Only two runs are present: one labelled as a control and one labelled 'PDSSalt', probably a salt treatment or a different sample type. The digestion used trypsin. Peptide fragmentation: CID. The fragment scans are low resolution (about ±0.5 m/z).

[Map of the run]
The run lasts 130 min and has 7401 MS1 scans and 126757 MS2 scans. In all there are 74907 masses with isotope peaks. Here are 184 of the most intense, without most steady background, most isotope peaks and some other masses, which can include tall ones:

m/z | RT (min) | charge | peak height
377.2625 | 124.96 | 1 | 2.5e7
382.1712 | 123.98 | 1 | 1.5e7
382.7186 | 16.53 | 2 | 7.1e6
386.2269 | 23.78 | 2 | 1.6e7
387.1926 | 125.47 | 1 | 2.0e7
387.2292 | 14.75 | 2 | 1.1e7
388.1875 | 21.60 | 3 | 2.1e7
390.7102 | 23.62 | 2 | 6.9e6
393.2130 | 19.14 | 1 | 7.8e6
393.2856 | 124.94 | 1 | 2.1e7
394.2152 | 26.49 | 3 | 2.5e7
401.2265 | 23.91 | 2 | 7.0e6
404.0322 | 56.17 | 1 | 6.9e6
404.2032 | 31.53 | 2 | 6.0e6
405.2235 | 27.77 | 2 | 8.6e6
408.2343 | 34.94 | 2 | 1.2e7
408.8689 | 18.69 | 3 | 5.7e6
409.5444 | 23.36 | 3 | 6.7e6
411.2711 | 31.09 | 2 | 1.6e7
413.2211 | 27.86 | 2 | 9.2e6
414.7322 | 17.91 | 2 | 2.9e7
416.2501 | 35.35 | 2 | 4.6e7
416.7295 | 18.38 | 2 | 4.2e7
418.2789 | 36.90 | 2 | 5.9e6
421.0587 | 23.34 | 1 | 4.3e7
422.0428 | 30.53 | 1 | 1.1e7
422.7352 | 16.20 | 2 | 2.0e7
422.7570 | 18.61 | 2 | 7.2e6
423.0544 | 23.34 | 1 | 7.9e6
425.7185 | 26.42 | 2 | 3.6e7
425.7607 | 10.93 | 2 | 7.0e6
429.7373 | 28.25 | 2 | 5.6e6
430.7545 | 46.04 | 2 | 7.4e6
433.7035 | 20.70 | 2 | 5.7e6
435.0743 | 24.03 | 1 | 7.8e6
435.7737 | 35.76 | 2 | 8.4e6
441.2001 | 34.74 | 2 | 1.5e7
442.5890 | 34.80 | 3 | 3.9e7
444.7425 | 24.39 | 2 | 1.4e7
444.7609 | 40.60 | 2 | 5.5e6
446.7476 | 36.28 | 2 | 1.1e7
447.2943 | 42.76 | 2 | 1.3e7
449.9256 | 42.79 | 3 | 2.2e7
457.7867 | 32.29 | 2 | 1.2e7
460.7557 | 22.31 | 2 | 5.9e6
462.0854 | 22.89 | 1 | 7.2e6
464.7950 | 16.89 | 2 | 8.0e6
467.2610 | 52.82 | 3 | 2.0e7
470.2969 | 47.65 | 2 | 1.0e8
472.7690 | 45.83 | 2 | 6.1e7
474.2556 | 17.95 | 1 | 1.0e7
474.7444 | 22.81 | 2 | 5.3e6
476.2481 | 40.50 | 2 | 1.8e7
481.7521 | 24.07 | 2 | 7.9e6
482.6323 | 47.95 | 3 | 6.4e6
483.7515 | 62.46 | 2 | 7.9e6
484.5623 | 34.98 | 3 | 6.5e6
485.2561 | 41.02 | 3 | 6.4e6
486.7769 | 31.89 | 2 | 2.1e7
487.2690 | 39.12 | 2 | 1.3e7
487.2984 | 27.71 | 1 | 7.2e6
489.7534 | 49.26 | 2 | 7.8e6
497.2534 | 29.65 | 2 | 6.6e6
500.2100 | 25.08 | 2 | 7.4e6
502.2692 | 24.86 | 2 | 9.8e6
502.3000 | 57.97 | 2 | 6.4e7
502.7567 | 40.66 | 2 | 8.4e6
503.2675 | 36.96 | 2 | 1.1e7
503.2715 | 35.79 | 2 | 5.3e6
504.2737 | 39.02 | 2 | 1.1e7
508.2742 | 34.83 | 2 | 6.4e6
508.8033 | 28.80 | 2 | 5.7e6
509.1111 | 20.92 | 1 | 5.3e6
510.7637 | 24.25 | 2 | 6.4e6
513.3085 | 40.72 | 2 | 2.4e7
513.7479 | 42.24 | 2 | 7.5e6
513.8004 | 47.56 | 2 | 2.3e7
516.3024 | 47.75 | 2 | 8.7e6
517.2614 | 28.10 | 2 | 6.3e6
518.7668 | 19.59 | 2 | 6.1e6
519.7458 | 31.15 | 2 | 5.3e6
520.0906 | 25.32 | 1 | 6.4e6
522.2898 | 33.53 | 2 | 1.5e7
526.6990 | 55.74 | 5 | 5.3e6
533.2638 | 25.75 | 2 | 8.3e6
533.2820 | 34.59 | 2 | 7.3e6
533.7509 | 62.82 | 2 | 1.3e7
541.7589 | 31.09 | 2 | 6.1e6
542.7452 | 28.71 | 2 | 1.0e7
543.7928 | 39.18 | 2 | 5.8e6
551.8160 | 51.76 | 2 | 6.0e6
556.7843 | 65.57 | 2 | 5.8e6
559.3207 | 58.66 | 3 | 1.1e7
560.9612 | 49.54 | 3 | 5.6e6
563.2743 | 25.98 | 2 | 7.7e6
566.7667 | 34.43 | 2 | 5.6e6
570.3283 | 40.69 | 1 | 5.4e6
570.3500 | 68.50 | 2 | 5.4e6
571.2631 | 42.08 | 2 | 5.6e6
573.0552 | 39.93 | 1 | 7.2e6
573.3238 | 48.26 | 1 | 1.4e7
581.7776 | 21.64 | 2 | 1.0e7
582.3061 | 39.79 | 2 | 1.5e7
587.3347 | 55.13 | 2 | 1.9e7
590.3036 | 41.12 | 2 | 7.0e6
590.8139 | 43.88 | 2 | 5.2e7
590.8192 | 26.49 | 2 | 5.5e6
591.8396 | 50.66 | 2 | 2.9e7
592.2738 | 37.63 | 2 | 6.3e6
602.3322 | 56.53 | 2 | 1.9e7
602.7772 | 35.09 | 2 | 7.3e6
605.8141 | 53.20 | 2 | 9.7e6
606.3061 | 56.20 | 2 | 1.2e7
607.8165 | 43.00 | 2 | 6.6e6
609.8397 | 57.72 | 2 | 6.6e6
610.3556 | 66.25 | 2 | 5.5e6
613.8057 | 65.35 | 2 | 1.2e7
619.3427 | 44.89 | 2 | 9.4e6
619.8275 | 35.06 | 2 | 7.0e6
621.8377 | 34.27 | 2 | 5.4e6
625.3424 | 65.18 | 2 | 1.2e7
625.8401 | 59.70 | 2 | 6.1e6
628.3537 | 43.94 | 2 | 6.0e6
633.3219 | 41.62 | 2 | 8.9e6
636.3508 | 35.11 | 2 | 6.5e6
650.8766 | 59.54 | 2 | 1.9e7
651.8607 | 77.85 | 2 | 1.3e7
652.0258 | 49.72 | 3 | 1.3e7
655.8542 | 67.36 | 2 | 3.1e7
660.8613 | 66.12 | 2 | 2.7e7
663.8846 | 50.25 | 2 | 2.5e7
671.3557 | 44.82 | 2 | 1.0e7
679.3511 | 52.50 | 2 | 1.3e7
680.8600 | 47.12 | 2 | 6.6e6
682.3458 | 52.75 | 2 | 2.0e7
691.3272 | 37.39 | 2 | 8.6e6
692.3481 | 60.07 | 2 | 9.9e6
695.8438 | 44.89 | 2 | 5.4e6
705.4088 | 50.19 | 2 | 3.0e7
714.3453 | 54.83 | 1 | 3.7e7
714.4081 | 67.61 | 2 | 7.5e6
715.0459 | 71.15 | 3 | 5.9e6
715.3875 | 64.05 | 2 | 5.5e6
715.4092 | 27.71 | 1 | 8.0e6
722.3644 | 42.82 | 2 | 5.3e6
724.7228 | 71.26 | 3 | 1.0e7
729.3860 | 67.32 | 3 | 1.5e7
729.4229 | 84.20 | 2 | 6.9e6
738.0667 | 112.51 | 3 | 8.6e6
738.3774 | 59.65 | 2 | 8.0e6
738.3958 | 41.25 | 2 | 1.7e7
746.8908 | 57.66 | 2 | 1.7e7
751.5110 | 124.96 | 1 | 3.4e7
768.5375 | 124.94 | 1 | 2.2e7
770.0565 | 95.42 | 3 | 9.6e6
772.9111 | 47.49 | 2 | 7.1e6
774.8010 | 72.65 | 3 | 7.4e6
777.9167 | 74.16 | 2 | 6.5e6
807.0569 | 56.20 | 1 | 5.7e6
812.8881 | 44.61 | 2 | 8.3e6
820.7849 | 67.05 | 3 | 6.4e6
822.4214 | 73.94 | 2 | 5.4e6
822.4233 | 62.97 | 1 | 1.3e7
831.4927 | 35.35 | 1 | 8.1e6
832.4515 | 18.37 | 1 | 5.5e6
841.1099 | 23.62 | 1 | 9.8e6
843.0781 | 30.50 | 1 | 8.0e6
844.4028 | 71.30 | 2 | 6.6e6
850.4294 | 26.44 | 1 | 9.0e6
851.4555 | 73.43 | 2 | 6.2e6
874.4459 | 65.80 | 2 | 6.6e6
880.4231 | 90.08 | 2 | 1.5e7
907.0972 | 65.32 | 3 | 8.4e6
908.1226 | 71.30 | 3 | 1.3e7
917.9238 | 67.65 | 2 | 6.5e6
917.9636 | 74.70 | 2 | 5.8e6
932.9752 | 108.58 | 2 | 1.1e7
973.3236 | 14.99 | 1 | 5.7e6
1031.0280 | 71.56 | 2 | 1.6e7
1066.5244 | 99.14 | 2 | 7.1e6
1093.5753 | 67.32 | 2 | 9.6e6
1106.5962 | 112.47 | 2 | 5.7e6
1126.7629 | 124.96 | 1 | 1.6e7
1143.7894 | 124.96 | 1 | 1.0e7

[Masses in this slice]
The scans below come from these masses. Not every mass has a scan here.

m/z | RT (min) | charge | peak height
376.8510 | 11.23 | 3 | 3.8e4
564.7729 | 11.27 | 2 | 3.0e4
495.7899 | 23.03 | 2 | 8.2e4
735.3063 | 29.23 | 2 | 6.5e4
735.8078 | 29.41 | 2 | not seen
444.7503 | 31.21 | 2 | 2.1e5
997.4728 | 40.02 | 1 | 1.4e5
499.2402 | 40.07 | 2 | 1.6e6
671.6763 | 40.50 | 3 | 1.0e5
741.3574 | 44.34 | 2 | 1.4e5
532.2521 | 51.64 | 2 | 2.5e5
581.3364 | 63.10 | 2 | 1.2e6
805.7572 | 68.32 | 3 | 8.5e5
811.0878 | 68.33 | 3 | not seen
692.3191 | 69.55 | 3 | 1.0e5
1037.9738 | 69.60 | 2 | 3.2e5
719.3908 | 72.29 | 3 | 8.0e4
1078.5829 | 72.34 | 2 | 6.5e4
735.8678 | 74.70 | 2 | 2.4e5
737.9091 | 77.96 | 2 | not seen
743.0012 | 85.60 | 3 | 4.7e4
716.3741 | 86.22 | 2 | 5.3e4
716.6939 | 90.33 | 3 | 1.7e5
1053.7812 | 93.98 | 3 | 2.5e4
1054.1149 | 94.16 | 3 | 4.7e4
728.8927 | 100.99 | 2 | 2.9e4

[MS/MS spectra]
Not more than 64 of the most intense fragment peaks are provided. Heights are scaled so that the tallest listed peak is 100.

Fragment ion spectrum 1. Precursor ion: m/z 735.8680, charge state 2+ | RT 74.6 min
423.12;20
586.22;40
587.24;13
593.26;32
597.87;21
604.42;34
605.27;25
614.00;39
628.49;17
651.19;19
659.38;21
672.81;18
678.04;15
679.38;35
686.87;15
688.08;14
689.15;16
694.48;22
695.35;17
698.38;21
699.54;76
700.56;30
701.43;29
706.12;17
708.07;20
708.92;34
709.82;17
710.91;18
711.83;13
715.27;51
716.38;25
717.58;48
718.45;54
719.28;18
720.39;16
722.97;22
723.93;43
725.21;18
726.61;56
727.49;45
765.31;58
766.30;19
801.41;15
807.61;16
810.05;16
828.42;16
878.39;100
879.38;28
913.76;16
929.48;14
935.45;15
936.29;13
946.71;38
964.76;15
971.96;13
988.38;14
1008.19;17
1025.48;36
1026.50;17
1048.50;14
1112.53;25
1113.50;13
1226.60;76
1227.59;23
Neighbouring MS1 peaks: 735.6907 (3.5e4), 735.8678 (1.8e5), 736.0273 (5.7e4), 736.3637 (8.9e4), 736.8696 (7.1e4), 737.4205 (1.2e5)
Labelled peaks: 423.12 [y3 +FEK]; 651.19 [y5 +DI]; 765.31 [y6 +N]; 878.39 [y7 +I]; 1025.48 [y8 +F]; 1112.53 [y9 +S]; 1226.60 [y10 +N]; 614.00 [y10²⁺]; 679.38 [y11²⁺ +M]; 593.26 [b5]; 935.45 [b8 +IND]; 1048.50 [b9 +I]; 726.61 [parent-H2O²⁺]; 766.30 [y6 M+1]; 879.38 [y7 M+1]; 1026.50 [y8 M+1]; 1113.50 [y9 M+1]; 1227.59 [y10 M+1]
Hits:
  IMNSFINDIFEK (99%)

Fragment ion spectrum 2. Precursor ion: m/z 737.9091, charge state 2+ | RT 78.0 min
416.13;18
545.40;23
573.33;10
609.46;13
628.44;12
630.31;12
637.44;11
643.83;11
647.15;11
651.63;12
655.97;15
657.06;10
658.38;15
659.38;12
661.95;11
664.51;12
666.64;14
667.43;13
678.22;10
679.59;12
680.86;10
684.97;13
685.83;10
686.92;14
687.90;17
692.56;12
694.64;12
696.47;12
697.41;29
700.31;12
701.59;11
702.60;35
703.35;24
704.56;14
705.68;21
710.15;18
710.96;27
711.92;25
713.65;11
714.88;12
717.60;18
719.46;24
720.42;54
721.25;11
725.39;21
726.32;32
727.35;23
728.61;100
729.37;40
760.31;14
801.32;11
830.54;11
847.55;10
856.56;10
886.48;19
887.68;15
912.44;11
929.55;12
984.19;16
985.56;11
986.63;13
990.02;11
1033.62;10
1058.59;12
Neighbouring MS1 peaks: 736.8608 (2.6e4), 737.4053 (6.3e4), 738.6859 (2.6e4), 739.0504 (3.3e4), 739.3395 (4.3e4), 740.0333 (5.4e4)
Labelled peaks: 416.13 [y4]; 545.40 [y5 +E]; 658.38 [y6 +L]; 886.48 [y8 +EV]; 985.56 [y9 +V]; 929.55 [b9]; 1058.59 [b10 +E]; 700.31 [b7-NH3]; 912.44 [b9-NH3]; 728.61 [parent-H2O²⁺]
Hits:
  QAFAAVEVLEGALR at M+1 (99%)

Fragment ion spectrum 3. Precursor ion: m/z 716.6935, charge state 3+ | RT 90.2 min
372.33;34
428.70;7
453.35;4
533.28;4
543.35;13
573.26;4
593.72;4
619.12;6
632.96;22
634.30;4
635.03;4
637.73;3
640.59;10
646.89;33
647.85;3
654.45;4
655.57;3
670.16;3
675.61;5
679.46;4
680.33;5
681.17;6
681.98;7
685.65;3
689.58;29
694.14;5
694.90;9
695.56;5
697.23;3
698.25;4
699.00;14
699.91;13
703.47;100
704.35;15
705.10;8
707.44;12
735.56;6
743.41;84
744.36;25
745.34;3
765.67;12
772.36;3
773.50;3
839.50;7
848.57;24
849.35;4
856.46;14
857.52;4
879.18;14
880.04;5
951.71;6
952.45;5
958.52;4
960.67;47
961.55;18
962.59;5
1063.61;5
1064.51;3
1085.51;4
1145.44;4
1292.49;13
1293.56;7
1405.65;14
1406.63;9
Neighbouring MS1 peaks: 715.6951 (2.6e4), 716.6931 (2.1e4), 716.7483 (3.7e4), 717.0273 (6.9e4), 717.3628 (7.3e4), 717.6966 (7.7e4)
Labelled peaks: 533.28 [y5]; 743.41 [y7 +PL]; 372.33 [y7²⁺]; 856.46 [y8 +L]; 428.70 [y8²⁺]; 765.67 [y13²⁺]; 879.18 [y15²⁺ +NL]; 960.67 [y16²⁺ +Y]; 640.59 [y16³⁺]; 619.12 [b5]; 1145.44 [b9]; 573.26 [b9²⁺]; 1292.49 [b10 +F]; 646.89 [b10²⁺]; 1405.65 [b11 +L]; 703.47 [b11²⁺]; 839.50 [y8-NH3]; 637.73 [b10-H2O²⁺]; 744.36 [y7 M+1]; 857.52 [y8 M+1]; 1293.56 [b10 M+1]; 1406.63 [b11 M+1]
Hits:
  DLYNLMEHEFLPLDLASK (90%)

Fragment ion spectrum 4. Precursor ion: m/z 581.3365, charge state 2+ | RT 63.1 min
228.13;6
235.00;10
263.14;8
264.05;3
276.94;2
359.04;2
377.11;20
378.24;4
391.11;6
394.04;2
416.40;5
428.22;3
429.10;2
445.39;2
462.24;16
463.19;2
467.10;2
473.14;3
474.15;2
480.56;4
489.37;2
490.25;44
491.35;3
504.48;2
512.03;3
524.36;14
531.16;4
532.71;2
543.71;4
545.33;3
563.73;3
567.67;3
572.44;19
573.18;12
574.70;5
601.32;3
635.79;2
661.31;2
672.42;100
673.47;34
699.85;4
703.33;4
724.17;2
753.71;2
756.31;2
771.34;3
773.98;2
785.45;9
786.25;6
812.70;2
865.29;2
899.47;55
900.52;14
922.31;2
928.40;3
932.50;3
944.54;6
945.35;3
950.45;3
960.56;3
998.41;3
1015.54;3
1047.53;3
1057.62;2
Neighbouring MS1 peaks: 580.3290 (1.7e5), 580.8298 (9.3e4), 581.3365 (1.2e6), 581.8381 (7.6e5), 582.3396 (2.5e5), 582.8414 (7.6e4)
Labelled peaks: 428.22 [y4]; 672.42 [y6 +PF]; 785.45 [y7 +L]; 899.47 [y8 +N]; 263.14 [b2 +YV]; 377.11 [b3 +N]; 490.25 [b4 +L]; 944.54 [b8]; 1015.54 [b9 +A]; 473.14 [b4-NH3]; 235.00 [a2]; 462.24 [a4]; 572.44 [parent-H2O²⁺]; 573.18 [parent-NH3²⁺]; 378.24 [b3 M+1]; 491.35 [b4 M+1]; 673.47 [y6 M+1]; 900.52 [y8 M+1]; 945.35 [b8 M+1]
Hits:
  YVNLPFPIAK (50%)
  YVNIPFPIAK (50%)

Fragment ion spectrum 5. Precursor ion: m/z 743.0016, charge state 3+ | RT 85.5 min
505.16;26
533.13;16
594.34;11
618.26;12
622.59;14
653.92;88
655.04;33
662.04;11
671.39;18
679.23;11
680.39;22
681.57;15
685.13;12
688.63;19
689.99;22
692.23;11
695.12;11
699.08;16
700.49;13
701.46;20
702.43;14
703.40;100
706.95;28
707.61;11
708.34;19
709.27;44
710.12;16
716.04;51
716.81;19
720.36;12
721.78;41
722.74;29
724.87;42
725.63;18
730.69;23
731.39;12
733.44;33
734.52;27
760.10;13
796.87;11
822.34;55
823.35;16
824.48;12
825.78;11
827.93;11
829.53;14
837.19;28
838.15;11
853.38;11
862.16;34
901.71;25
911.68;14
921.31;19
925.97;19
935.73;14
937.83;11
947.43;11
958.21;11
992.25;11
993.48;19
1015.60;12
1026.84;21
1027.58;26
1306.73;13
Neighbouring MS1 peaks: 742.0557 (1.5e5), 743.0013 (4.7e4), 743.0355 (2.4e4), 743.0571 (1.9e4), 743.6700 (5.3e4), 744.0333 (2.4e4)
Labelled peaks: 594.34 [y4]; 709.27 [y5 +D]; 822.34 [y6 +L]; 921.31 [y7 +V]; 992.25 [y8 +A]; 862.16 [y15²⁺]; 925.97 [y16²⁺ +Q]; 505.16 [b5]; 618.26 [b12²⁺]; 1306.73 [b13 +A]; 653.92 [b13²⁺]; 703.40 [b14²⁺ +V]; 760.10 [b15²⁺ +L]; 1026.84 [b19²⁺]; 692.23 [y5-NH3]; 710.12 [y5 M+1]; 823.35 [y6 M+1]
Hits:
  N(+0.98)GGFQPGLDAYNAVLDC(+57.02)VC(+57.02)R (85%)

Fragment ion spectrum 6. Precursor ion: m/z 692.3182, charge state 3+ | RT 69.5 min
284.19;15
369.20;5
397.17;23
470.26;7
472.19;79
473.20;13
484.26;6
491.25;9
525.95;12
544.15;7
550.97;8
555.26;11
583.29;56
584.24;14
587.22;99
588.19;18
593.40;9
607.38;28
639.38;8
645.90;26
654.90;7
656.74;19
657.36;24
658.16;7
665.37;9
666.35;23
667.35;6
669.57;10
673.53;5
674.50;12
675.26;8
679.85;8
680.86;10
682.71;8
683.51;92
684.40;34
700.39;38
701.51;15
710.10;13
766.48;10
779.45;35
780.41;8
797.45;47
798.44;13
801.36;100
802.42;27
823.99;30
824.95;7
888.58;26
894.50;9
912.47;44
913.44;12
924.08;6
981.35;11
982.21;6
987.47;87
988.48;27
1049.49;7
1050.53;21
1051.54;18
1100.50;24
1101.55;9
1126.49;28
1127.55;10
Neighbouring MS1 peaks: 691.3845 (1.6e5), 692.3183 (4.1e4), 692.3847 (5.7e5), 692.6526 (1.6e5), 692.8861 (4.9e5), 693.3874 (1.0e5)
Labelled peaks: 981.35 [y9]; 491.25 [y9²⁺]; 645.90 [y12²⁺ +PLV]; 710.10 [y13²⁺ +Q]; 766.48 [y14²⁺ +I]; 823.99 [y15²⁺ +D]; 888.58 [y16²⁺ +E]; 924.08 [y17²⁺ +A]; 544.15 [b5]; 657.36 [b6 +I]; 639.38 [b6-H2O]; 658.16 [b6 M+1]; 982.21 [y9 M+1]
Hits:
  (+42.01)-ADAEDIQPLVC(+57.02)DNGTGMVK (90%)

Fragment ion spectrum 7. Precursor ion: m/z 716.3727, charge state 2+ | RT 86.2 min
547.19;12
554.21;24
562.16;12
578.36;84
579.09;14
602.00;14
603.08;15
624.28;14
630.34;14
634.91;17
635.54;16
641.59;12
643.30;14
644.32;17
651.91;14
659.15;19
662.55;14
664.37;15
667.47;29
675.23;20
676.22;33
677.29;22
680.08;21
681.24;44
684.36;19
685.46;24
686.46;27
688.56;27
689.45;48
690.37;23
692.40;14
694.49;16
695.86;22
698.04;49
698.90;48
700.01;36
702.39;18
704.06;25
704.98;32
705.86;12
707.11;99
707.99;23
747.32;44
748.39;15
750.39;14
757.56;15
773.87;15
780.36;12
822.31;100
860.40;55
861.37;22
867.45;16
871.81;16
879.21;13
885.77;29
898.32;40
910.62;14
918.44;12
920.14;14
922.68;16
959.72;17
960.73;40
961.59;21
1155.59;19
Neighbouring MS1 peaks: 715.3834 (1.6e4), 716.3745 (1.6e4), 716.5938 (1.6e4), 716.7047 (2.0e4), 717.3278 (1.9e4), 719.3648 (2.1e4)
Labelled peaks: 547.19 [y3 +WWR]; 676.22 [y4 +E]; 747.32 [y5 +A]; 860.40 [y6 +L]; 1155.59 [y9 +PVV]; 578.36 [y9²⁺]; 685.46 [b6]; 554.21 [b5-H2O]; 867.45 [b8-H2O]; 707.11 [parent-H2O²⁺]; 748.39 [y5 M+1]; 861.37 [y6 M+1]
Hits:
  EFPVVLAEWWR (99%)

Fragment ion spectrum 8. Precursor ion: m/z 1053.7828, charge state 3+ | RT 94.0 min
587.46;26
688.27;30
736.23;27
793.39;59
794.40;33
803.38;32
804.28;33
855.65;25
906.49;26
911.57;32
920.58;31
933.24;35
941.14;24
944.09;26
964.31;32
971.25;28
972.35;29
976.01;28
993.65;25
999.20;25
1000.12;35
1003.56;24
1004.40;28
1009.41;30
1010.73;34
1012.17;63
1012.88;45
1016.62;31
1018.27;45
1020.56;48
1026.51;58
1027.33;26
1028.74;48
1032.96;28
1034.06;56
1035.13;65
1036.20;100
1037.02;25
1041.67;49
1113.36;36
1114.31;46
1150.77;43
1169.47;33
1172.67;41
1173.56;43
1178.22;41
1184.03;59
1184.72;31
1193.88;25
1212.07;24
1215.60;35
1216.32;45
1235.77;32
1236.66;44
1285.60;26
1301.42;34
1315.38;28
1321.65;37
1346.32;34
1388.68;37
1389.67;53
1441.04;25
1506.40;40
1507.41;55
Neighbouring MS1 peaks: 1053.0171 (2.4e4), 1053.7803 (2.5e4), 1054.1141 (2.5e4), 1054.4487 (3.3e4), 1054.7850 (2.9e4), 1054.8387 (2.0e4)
Labelled peaks: 736.23 [y6]; 793.39 [y7 +G]; 906.49 [y8 +L]; 1173.56 [y11 +GPL]; 587.46 [y11²⁺]; 1236.66 [y23²⁺]; 688.27 [b8]; 855.65 [b18²⁺]; 920.58 [b19²⁺ +E]; 993.65 [b20²⁺ +F]; 1184.03 [b24²⁺]; 971.25 [b12-NH3 or y17²⁺]; 794.40 [y7 M+1]
Hits:
  DGGGNDGDGGGEDDYEEAEFGPLLGFSEVVR (90%)

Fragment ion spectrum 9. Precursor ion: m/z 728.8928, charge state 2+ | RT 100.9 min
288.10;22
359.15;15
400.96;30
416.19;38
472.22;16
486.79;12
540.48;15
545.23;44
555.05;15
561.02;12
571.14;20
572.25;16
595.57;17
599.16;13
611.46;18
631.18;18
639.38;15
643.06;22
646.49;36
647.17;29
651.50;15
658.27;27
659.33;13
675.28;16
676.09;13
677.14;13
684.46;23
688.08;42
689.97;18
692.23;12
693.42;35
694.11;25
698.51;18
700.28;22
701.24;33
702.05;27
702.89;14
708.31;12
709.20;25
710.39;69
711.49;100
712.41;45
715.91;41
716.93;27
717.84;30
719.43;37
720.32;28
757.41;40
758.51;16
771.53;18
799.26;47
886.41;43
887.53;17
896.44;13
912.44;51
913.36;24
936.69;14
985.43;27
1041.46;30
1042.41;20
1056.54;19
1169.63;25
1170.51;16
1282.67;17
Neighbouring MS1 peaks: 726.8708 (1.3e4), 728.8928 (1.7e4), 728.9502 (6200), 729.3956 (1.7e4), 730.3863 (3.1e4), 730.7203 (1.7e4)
Labelled peaks: 288.10 [y2 +LR]; 359.15 [y3 +A]; 416.19 [y4 +G]; 545.23 [y5 +E]; 658.27 [y6 +L]; 757.41 [y7 +V]; 886.41 [y8 +E]; 985.43 [y9 +V]; 1056.54 [y10 +A]; 400.96 [b4]; 472.22 [b5 +A]; 571.14 [b6 +V]; 700.28 [b7 +E]; 799.26 [b8 +V]; 912.44 [b9 +L]; 1041.46 [b10 +E]; 1169.63 [b12 +GA]; 1282.67 [b13 +L]; 659.33 [y6 M+1]; 758.51 [y7 M+1]; 887.53 [y8 M+1]; 913.36 [b9 M+1]; 1042.41 [b10 M+1]; 1170.51 [b12 M+1]
Hits:
  (-17.03)-QAFAAVEVLEGALR (99%)

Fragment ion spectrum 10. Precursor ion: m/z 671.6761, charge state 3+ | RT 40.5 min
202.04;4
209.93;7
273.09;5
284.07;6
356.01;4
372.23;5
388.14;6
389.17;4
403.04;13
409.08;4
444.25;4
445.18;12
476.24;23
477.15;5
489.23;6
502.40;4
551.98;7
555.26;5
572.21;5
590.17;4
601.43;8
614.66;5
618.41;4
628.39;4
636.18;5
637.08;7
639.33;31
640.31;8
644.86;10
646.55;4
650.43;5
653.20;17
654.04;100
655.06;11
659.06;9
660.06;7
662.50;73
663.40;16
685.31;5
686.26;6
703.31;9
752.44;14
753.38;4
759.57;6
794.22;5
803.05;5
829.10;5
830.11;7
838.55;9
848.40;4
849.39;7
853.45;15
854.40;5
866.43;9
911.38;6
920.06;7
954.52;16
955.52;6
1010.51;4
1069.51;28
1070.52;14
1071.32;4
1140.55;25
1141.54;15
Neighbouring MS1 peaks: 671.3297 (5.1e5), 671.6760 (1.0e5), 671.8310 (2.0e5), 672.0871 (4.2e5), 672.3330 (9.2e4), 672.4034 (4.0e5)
Labelled peaks: 409.08 [y3 +AYR]; 911.38 [y8]; 1010.51 [y9 +V]; 555.26 [y10²⁺ +V]; 662.50 [y13²⁺ +SGA]; 618.41 [b7]; 502.40 [b12²⁺]; 551.98 [b13²⁺ +V]; 659.06 [b15²⁺ +VD]; 759.57 [b17²⁺ +NS]; 803.05 [b18²⁺ +S]; 838.55 [b19²⁺ +A]; 920.06 [b20²⁺ +Y]; 654.04 [y13-H2O²⁺]
Hits:
  AHAPAAVASGAVVVDNSSAYR (99%)

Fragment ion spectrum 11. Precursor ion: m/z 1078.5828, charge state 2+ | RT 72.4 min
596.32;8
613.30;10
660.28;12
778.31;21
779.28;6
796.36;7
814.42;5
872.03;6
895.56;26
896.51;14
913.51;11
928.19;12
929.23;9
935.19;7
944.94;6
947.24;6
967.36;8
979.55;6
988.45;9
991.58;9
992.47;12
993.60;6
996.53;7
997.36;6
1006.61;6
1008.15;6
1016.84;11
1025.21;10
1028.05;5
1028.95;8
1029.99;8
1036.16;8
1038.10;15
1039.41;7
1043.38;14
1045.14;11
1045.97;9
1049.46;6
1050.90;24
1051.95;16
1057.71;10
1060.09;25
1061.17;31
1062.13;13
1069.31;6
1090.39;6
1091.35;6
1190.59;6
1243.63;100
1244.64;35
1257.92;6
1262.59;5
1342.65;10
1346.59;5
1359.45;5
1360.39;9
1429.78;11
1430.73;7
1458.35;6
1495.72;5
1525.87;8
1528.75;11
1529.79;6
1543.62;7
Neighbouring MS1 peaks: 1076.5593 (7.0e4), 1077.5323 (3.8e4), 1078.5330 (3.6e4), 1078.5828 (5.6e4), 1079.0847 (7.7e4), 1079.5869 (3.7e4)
Labelled peaks: 613.30 [y6]; 1243.63 [y12]; 1342.65 [y13 +V]; 1429.78 [y14 +S]; 1528.75 [y15 +V]; 814.42 [b8]; 913.51 [b9 +V]; 1543.62 [b15]; 596.32 [y6-NH3]; 796.36 [b8-H2O]; 895.56 [b9-H2O]; 992.47 [b10-H2O]; 1049.46 [b11-H2O]; 1525.87 [b15-H2O]; 1244.64 [y12 M+1]; 1529.79 [y15 M+1]
Hits:
  AENITVVSVPGSFEIPVAAQK (90%)

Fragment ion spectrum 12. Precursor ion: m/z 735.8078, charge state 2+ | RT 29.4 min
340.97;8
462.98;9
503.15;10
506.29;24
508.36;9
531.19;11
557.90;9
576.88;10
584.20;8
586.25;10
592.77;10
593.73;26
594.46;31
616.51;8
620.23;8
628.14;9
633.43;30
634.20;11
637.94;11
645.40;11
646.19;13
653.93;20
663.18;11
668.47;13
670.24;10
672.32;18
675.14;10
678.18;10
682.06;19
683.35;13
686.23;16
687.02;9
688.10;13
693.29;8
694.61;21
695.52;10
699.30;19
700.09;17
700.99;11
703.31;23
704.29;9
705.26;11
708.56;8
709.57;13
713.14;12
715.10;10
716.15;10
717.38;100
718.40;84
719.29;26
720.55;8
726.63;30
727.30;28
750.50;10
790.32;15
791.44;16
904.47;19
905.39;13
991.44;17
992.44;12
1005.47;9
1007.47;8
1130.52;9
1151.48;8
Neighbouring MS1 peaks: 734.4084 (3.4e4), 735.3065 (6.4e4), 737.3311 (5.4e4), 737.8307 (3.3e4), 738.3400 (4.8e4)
Labelled peaks: 531.19 [y4]; 646.19 [y5 +D]; 703.31 [y6 +G]; 790.32 [y7 +S]; 904.47 [y8 +N]; 991.44 [y9 +S]; 1151.48 [y10 +C(+57.02)]; 633.43 [y11²⁺ +N]; 663.18 [b6-NH3]; 704.29 [y6 M+1]; 905.39 [y8 M+1]; 992.44 [y9 M+1]
Hits:
  GFNC(+57.02)SNSGDDLQR at M+1 (99%)

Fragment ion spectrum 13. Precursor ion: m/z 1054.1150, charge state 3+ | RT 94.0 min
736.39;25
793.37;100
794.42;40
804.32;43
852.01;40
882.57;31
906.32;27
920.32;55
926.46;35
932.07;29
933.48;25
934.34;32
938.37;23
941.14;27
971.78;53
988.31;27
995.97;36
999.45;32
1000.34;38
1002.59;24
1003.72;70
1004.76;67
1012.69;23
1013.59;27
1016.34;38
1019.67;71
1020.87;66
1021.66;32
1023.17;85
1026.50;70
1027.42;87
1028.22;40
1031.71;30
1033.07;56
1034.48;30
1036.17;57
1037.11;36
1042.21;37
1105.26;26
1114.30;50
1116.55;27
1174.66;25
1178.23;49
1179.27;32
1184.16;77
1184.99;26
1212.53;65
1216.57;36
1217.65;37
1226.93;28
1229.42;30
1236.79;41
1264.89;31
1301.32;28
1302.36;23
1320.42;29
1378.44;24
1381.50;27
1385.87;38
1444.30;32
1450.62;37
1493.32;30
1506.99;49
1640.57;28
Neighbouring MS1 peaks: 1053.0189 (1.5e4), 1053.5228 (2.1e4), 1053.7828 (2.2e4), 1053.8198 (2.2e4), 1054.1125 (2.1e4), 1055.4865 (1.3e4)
Labelled peaks: 736.39 [y6]; 793.37 [y7 +G]; 906.32 [y8 +L]; 1019.67 [y9 +L]; 1116.55 [y10 +P]; 971.78 [y17²⁺]; 1236.79 [y23²⁺]; 988.31 [b12]; 1381.50 [b15 +DDY]; 920.32 [b19²⁺]; 1184.16 [b24²⁺]; 1212.53 [b25²⁺ +G]; 1493.32 [b30²⁺]; 1002.59 [y9-NH3]; 1013.59 [b21-H2O²⁺]; 1320.42 [b27-H2O²⁺ or y12]; 794.42 [y7 M+1]
Hits:
  DGGGNDGDGGGEDDYEEAEFGPLLGFSEVVR at M+1 (90%)

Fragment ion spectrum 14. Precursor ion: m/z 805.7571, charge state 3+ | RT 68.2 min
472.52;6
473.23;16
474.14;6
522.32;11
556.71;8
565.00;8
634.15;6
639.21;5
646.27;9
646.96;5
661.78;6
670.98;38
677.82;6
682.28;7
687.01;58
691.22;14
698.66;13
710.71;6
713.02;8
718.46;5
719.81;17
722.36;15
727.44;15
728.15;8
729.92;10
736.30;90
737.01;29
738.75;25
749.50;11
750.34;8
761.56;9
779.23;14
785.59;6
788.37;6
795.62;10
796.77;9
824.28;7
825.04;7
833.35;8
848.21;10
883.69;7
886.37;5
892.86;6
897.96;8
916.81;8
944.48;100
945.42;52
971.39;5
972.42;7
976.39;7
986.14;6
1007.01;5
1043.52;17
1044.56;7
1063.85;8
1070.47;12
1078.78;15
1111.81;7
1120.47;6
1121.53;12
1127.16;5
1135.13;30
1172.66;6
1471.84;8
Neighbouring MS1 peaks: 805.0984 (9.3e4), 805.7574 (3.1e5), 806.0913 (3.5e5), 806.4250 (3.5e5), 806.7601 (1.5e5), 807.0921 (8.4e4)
Labelled peaks: 944.48 [y9]; 1172.66 [y11 +EV]; 1471.84 [b14]; 736.30 [b14²⁺]; 971.39 [b19²⁺]; 1078.78 [b21²⁺ +DV]; 522.32 [b10²⁺ or y10²⁺]; 687.01 [y13²⁺ or b13²⁺]; 1043.52 [y10 or b10]; 945.42 [y9 M+1]
Hits:
  FALSHSVLMGSLEVPSQSADVIK (90%)

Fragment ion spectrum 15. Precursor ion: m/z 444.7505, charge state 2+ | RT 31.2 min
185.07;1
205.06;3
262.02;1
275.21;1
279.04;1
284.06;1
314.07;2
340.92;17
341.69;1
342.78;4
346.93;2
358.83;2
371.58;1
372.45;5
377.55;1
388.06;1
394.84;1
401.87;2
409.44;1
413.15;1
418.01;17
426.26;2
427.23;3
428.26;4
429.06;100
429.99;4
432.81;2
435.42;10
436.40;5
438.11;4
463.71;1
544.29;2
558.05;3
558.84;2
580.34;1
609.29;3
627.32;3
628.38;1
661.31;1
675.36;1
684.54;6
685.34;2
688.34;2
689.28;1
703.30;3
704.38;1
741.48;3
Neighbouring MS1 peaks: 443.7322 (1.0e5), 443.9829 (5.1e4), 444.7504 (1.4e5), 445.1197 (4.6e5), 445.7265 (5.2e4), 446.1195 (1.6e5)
Labelled peaks: 627.32 [y7]; 684.54 [y8 +G]; 342.78 [y8²⁺]; 741.48 [y9 +G]; 205.06 [b2 +FG]; 609.29 [y7-H2O]; 340.92 [b4-H2O]; 435.42 [parent-H2O²⁺]; 628.38 [y7 M+1]
Hits:
  FGGPAAIAGK (99%)

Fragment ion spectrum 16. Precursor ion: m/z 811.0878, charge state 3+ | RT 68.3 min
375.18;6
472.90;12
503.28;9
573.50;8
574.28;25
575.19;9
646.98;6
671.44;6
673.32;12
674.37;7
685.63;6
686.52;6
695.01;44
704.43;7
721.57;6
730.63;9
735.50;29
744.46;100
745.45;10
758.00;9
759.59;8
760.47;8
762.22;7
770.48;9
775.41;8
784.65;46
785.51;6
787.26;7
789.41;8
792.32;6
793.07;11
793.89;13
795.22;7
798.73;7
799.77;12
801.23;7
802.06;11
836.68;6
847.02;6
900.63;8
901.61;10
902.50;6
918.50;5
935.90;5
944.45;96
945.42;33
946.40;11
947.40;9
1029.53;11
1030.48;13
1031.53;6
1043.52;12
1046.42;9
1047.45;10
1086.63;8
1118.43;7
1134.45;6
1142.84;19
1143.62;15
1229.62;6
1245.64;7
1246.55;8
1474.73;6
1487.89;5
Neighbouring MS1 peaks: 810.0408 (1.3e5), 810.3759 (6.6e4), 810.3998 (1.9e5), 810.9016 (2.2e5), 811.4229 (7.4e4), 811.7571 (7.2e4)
Relative to scan 14, the neutral mass is about 15.99 Da heavier. The peaks in common include scan 14's y9. Shifted by that mass, divided by the ion's charge: scan 14's b14 to 1487.89, b14²⁺ to 744.46, b21²⁺ to 1086.63.
Labelled peaks: 760.47 [y7]; 944.45 [y9 +PS]; 472.90 [y9²⁺]; 1043.52 [y10 +V]; 1142.84 [y22²⁺]; 762.22 [y22³⁺]; 574.28 [b11²⁺]; 695.01 [b13²⁺ +LE]; 1487.89 [b14 +V]; 744.46 [b14²⁺]; 793.07 [b15²⁺ +P]; 900.63 [b17²⁺ +SQ]; 1086.63 [b21²⁺]; 735.50 [b14-H2O²⁺]; 945.42 [y9 M+1]
Hits:
  FALSHSVLM(+15.99)GSLEVPSQSADVIK (90%)

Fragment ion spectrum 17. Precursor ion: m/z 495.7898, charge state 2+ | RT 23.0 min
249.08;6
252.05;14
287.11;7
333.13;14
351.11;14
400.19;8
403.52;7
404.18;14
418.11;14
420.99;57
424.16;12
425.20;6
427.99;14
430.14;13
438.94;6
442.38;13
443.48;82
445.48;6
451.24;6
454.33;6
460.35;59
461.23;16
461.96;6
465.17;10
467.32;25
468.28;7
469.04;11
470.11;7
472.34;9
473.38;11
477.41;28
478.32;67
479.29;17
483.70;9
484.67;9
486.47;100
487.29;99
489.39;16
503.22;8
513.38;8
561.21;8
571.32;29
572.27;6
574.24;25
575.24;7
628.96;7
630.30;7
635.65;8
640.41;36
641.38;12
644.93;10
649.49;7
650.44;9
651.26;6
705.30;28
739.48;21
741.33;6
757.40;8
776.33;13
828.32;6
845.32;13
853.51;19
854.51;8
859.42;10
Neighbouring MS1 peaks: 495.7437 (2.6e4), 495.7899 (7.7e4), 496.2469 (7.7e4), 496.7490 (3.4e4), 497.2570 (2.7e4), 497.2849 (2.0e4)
Labelled peaks: 640.41 [y6]; 739.48 [y7 +V]; 853.51 [y8 +N]; 252.05 [b2 +HN]; 351.11 [b3 +V]; 561.21 [b5 +PI]; 757.40 [b7 +PV]; 630.30 [a6]; 333.13 [b3-H2O or y3]; 430.14 [y4 or b4-H2O]; 486.47 [parent-H2O²⁺]; 641.38 [y6 M+1]; 854.51 [y8 M+1]
Hits:
  HNVPIPVSK (98%)

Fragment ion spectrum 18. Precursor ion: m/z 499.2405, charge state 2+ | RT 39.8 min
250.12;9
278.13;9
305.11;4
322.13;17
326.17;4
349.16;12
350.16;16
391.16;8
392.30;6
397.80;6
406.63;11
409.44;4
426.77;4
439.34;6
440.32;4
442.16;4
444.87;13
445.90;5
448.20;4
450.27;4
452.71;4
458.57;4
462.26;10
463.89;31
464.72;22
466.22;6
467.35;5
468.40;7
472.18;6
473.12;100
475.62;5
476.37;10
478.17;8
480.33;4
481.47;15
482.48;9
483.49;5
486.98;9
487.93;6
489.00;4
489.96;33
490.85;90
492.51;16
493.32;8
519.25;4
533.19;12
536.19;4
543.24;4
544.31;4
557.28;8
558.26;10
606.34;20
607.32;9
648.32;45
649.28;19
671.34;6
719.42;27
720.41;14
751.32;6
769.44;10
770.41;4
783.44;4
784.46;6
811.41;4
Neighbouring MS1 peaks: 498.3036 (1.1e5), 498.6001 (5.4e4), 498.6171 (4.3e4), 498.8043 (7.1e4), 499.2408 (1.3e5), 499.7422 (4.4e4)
Labelled peaks: 349.16 [y3 +SSR]; 462.26 [y4 +I]; 533.19 [y5 +A]; 648.32 [y6 +D]; 811.41 [y7 +Y]; 350.16 [b2 +WY]; 536.19 [b4 +DA]; 322.13 [a2]; 489.96 [parent-H2O²⁺]
Hits:
  WYDAISSR (98%)

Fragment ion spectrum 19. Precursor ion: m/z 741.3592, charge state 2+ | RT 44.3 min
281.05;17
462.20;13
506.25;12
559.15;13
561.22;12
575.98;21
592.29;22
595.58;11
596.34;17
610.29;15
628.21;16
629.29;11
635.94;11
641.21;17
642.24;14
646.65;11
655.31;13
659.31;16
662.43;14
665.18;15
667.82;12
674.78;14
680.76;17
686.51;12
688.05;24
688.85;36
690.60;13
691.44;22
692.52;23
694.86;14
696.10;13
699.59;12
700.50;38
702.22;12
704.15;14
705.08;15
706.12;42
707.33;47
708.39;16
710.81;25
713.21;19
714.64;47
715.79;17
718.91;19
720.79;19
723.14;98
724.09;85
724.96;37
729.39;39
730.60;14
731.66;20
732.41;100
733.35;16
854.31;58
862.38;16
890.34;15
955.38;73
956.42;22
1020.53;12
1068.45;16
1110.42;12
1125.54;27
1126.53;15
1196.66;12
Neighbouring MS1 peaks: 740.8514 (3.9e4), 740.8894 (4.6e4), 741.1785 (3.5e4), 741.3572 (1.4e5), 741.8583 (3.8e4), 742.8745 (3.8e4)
Labelled peaks: 592.29 [y6]; 707.33 [y7 +D]; 854.31 [y8 +F]; 955.38 [y9 +T]; 1068.45 [y10 +L]; 1125.54 [y11 +G]; 1196.66 [y12 +A]; 890.34 [b9]; 610.29 [b7-H2O]; 862.38 [a9]; 1020.53 [a11]; 732.41 [parent-H2O²⁺]; 708.39 [y7 M+1]; 956.42 [y9 M+1]; 1126.53 [y11 M+1]
Hits:
  VGEAGLTFDSAESAK (99%)

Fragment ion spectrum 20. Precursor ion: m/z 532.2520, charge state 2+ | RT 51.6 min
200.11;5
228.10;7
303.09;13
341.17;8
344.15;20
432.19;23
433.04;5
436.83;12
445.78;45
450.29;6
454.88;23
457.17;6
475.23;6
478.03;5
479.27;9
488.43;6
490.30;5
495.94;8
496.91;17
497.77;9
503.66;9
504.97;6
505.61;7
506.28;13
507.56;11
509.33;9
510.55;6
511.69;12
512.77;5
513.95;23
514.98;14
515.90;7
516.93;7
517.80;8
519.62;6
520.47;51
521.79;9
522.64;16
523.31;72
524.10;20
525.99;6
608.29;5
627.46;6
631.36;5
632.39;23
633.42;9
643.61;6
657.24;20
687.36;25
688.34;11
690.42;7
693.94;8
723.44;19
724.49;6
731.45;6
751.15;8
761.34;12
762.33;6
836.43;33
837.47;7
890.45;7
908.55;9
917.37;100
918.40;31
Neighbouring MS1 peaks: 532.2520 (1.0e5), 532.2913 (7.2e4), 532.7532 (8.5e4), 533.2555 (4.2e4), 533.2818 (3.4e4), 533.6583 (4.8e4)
Labelled peaks: 632.39 [y6]; 890.45 [y8 +EE]; 445.78 [y8²⁺]; 303.09 [b2 +(+42.01)-ME]; 917.37 [b8]; 228.10 [y2-H2O]; 432.19 [y4 or b3]; 761.34 [b6 or y7]; 523.31 [parent-H2O²⁺]; 633.42 [y6 M+1]; 918.40 [b8 M+1]
Hits:
  (+42.01)-MEEVTEGVK (99%)

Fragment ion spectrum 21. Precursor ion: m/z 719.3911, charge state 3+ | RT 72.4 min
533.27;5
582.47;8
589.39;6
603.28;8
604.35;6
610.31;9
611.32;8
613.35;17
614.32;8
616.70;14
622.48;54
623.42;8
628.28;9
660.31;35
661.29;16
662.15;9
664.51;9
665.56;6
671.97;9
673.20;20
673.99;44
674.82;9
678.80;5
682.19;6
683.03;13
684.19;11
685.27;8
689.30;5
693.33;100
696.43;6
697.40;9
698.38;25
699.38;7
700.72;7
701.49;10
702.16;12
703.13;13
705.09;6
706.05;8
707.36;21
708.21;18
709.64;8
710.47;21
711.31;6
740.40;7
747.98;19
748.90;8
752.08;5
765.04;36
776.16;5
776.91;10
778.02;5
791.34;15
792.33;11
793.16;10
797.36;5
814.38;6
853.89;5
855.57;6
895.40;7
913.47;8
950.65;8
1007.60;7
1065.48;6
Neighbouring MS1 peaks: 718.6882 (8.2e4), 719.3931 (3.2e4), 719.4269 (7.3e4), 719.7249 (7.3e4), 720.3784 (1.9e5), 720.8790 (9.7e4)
Labelled peaks: 613.35 [y6]; 855.57 [y8 +EI]; 622.48 [y12²⁺]; 671.97 [y13²⁺ +V]; 765.04 [y15²⁺ +VS]; 628.28 [b6]; 913.47 [b9 +VSV]; 610.31 [b6-H2O]; 710.47 [b7-NH3]; 797.36 [b8-NH3]; 614.32 [y6 M+1]; 711.31 [b7-NH3 M+1]
Hits:
  AENITVVSVPGSFEIPVAAQK (90%)

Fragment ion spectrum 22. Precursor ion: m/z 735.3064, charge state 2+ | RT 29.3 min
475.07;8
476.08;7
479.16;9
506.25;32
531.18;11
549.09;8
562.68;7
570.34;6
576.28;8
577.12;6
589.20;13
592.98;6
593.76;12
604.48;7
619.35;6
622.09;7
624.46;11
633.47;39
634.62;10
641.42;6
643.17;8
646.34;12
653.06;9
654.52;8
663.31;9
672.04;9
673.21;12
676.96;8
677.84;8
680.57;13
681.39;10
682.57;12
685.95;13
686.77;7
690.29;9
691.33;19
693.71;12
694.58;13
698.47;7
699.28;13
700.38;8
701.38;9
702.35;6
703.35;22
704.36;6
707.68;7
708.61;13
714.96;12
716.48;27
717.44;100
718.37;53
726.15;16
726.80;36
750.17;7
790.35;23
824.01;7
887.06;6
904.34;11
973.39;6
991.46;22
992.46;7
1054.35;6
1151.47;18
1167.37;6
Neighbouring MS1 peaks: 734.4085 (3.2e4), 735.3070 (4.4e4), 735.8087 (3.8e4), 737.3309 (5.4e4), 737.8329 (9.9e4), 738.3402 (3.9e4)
Labelled peaks: 531.18 [y4]; 646.34 [y5 +D]; 703.35 [y6 +G]; 790.35 [y7 +S]; 904.34 [y8 +N]; 991.46 [y9 +S]; 1151.47 [y10 +C(+57.02)]; 576.28 [y10²⁺]; 633.47 [y11²⁺ +N]; 479.16 [b4]; 1054.35 [b10]; 1167.37 [b11 +L]; 973.39 [y9-H2O]; 549.09 [b5-NH3]; 663.31 [b6-NH3]; 750.17 [b7-NH3]; 704.36 [y6 M+1]; 992.46 [y9 M+1]
Hits:
  GFNC(+57.02)SNSGDDLQR (99%)

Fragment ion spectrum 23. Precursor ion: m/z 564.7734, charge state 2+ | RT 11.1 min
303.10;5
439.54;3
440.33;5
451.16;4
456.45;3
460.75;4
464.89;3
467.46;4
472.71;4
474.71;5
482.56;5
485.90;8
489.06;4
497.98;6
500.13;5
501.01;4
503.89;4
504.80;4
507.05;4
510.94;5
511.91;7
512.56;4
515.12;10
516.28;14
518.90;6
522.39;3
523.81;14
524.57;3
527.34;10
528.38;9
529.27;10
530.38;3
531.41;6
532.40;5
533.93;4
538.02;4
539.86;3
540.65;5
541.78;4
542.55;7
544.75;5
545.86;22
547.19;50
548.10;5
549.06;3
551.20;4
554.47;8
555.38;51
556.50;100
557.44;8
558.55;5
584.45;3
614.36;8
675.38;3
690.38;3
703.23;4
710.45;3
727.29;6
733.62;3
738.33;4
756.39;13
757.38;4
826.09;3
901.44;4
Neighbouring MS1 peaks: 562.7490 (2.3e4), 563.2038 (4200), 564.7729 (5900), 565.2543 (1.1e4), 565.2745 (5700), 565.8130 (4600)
Labelled peaks: 303.10 [y2 +QR]; 440.33 [y3 +H]; 527.34 [y4 +S]; 614.36 [y5 +S]; 727.29 [y6 +L]; 515.12 [b5]; 555.38 [parent-H2O²⁺]
Hits:
  SANELSSHQR (98%)

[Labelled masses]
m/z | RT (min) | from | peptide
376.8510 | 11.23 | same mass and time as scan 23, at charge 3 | SANELSSHQR
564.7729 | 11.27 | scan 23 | SANELSSHQR
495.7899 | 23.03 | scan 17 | HNVPIPVSK
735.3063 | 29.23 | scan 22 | GFNC(+57.02)SNSGDDLQR
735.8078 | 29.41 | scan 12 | GFNC(+57.02)SNSGDDLQR at M+1
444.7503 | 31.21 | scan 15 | FGGPAAIAGK
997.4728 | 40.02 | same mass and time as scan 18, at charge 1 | WYDAISSR
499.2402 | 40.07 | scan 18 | WYDAISSR
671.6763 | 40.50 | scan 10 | AHAPAAVASGAVVVDNSSAYR
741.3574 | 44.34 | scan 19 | VGEAGLTFDSAESAK
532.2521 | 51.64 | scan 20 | (+42.01)-MEEVTEGVK
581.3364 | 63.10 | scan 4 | YVNLPFPIAK (I or L uncertain)
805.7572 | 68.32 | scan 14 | FALSHSVLMGSLEVPSQSADVIK
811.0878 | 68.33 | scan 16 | FALSHSVLM(+15.99)GSLEVPSQSADVIK
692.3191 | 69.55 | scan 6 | (+42.01)-ADAEDIQPLVC(+57.02)DNGTGMVK
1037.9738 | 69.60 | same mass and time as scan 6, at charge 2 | (+42.01)-ADAEDIQPLVC(+57.02)DNGTGMVK
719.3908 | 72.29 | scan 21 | AENITVVSVPGSFEIPVAAQK
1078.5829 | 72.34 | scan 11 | AENITVVSVPGSFEIPVAAQK
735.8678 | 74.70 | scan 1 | IMNSFINDIFEK
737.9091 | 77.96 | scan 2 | QAFAAVEVLEGALR at M+1
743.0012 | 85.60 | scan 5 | N(+0.98)GGFQPGLDAYNAVLDC(+57.02)VC(+57.02)R
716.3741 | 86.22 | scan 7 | EFPVVLAEWWR
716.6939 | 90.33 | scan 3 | DLYNLMEHEFLPLDLASK
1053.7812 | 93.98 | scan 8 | DGGGNDGDGGGEDDYEEAEFGPLLGFSEVVR
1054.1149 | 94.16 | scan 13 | DGGGNDGDGGGEDDYEEAEFGPLLGFSEVVR at M+1
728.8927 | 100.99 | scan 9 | (-17.03)-QAFAAVEVLEGALR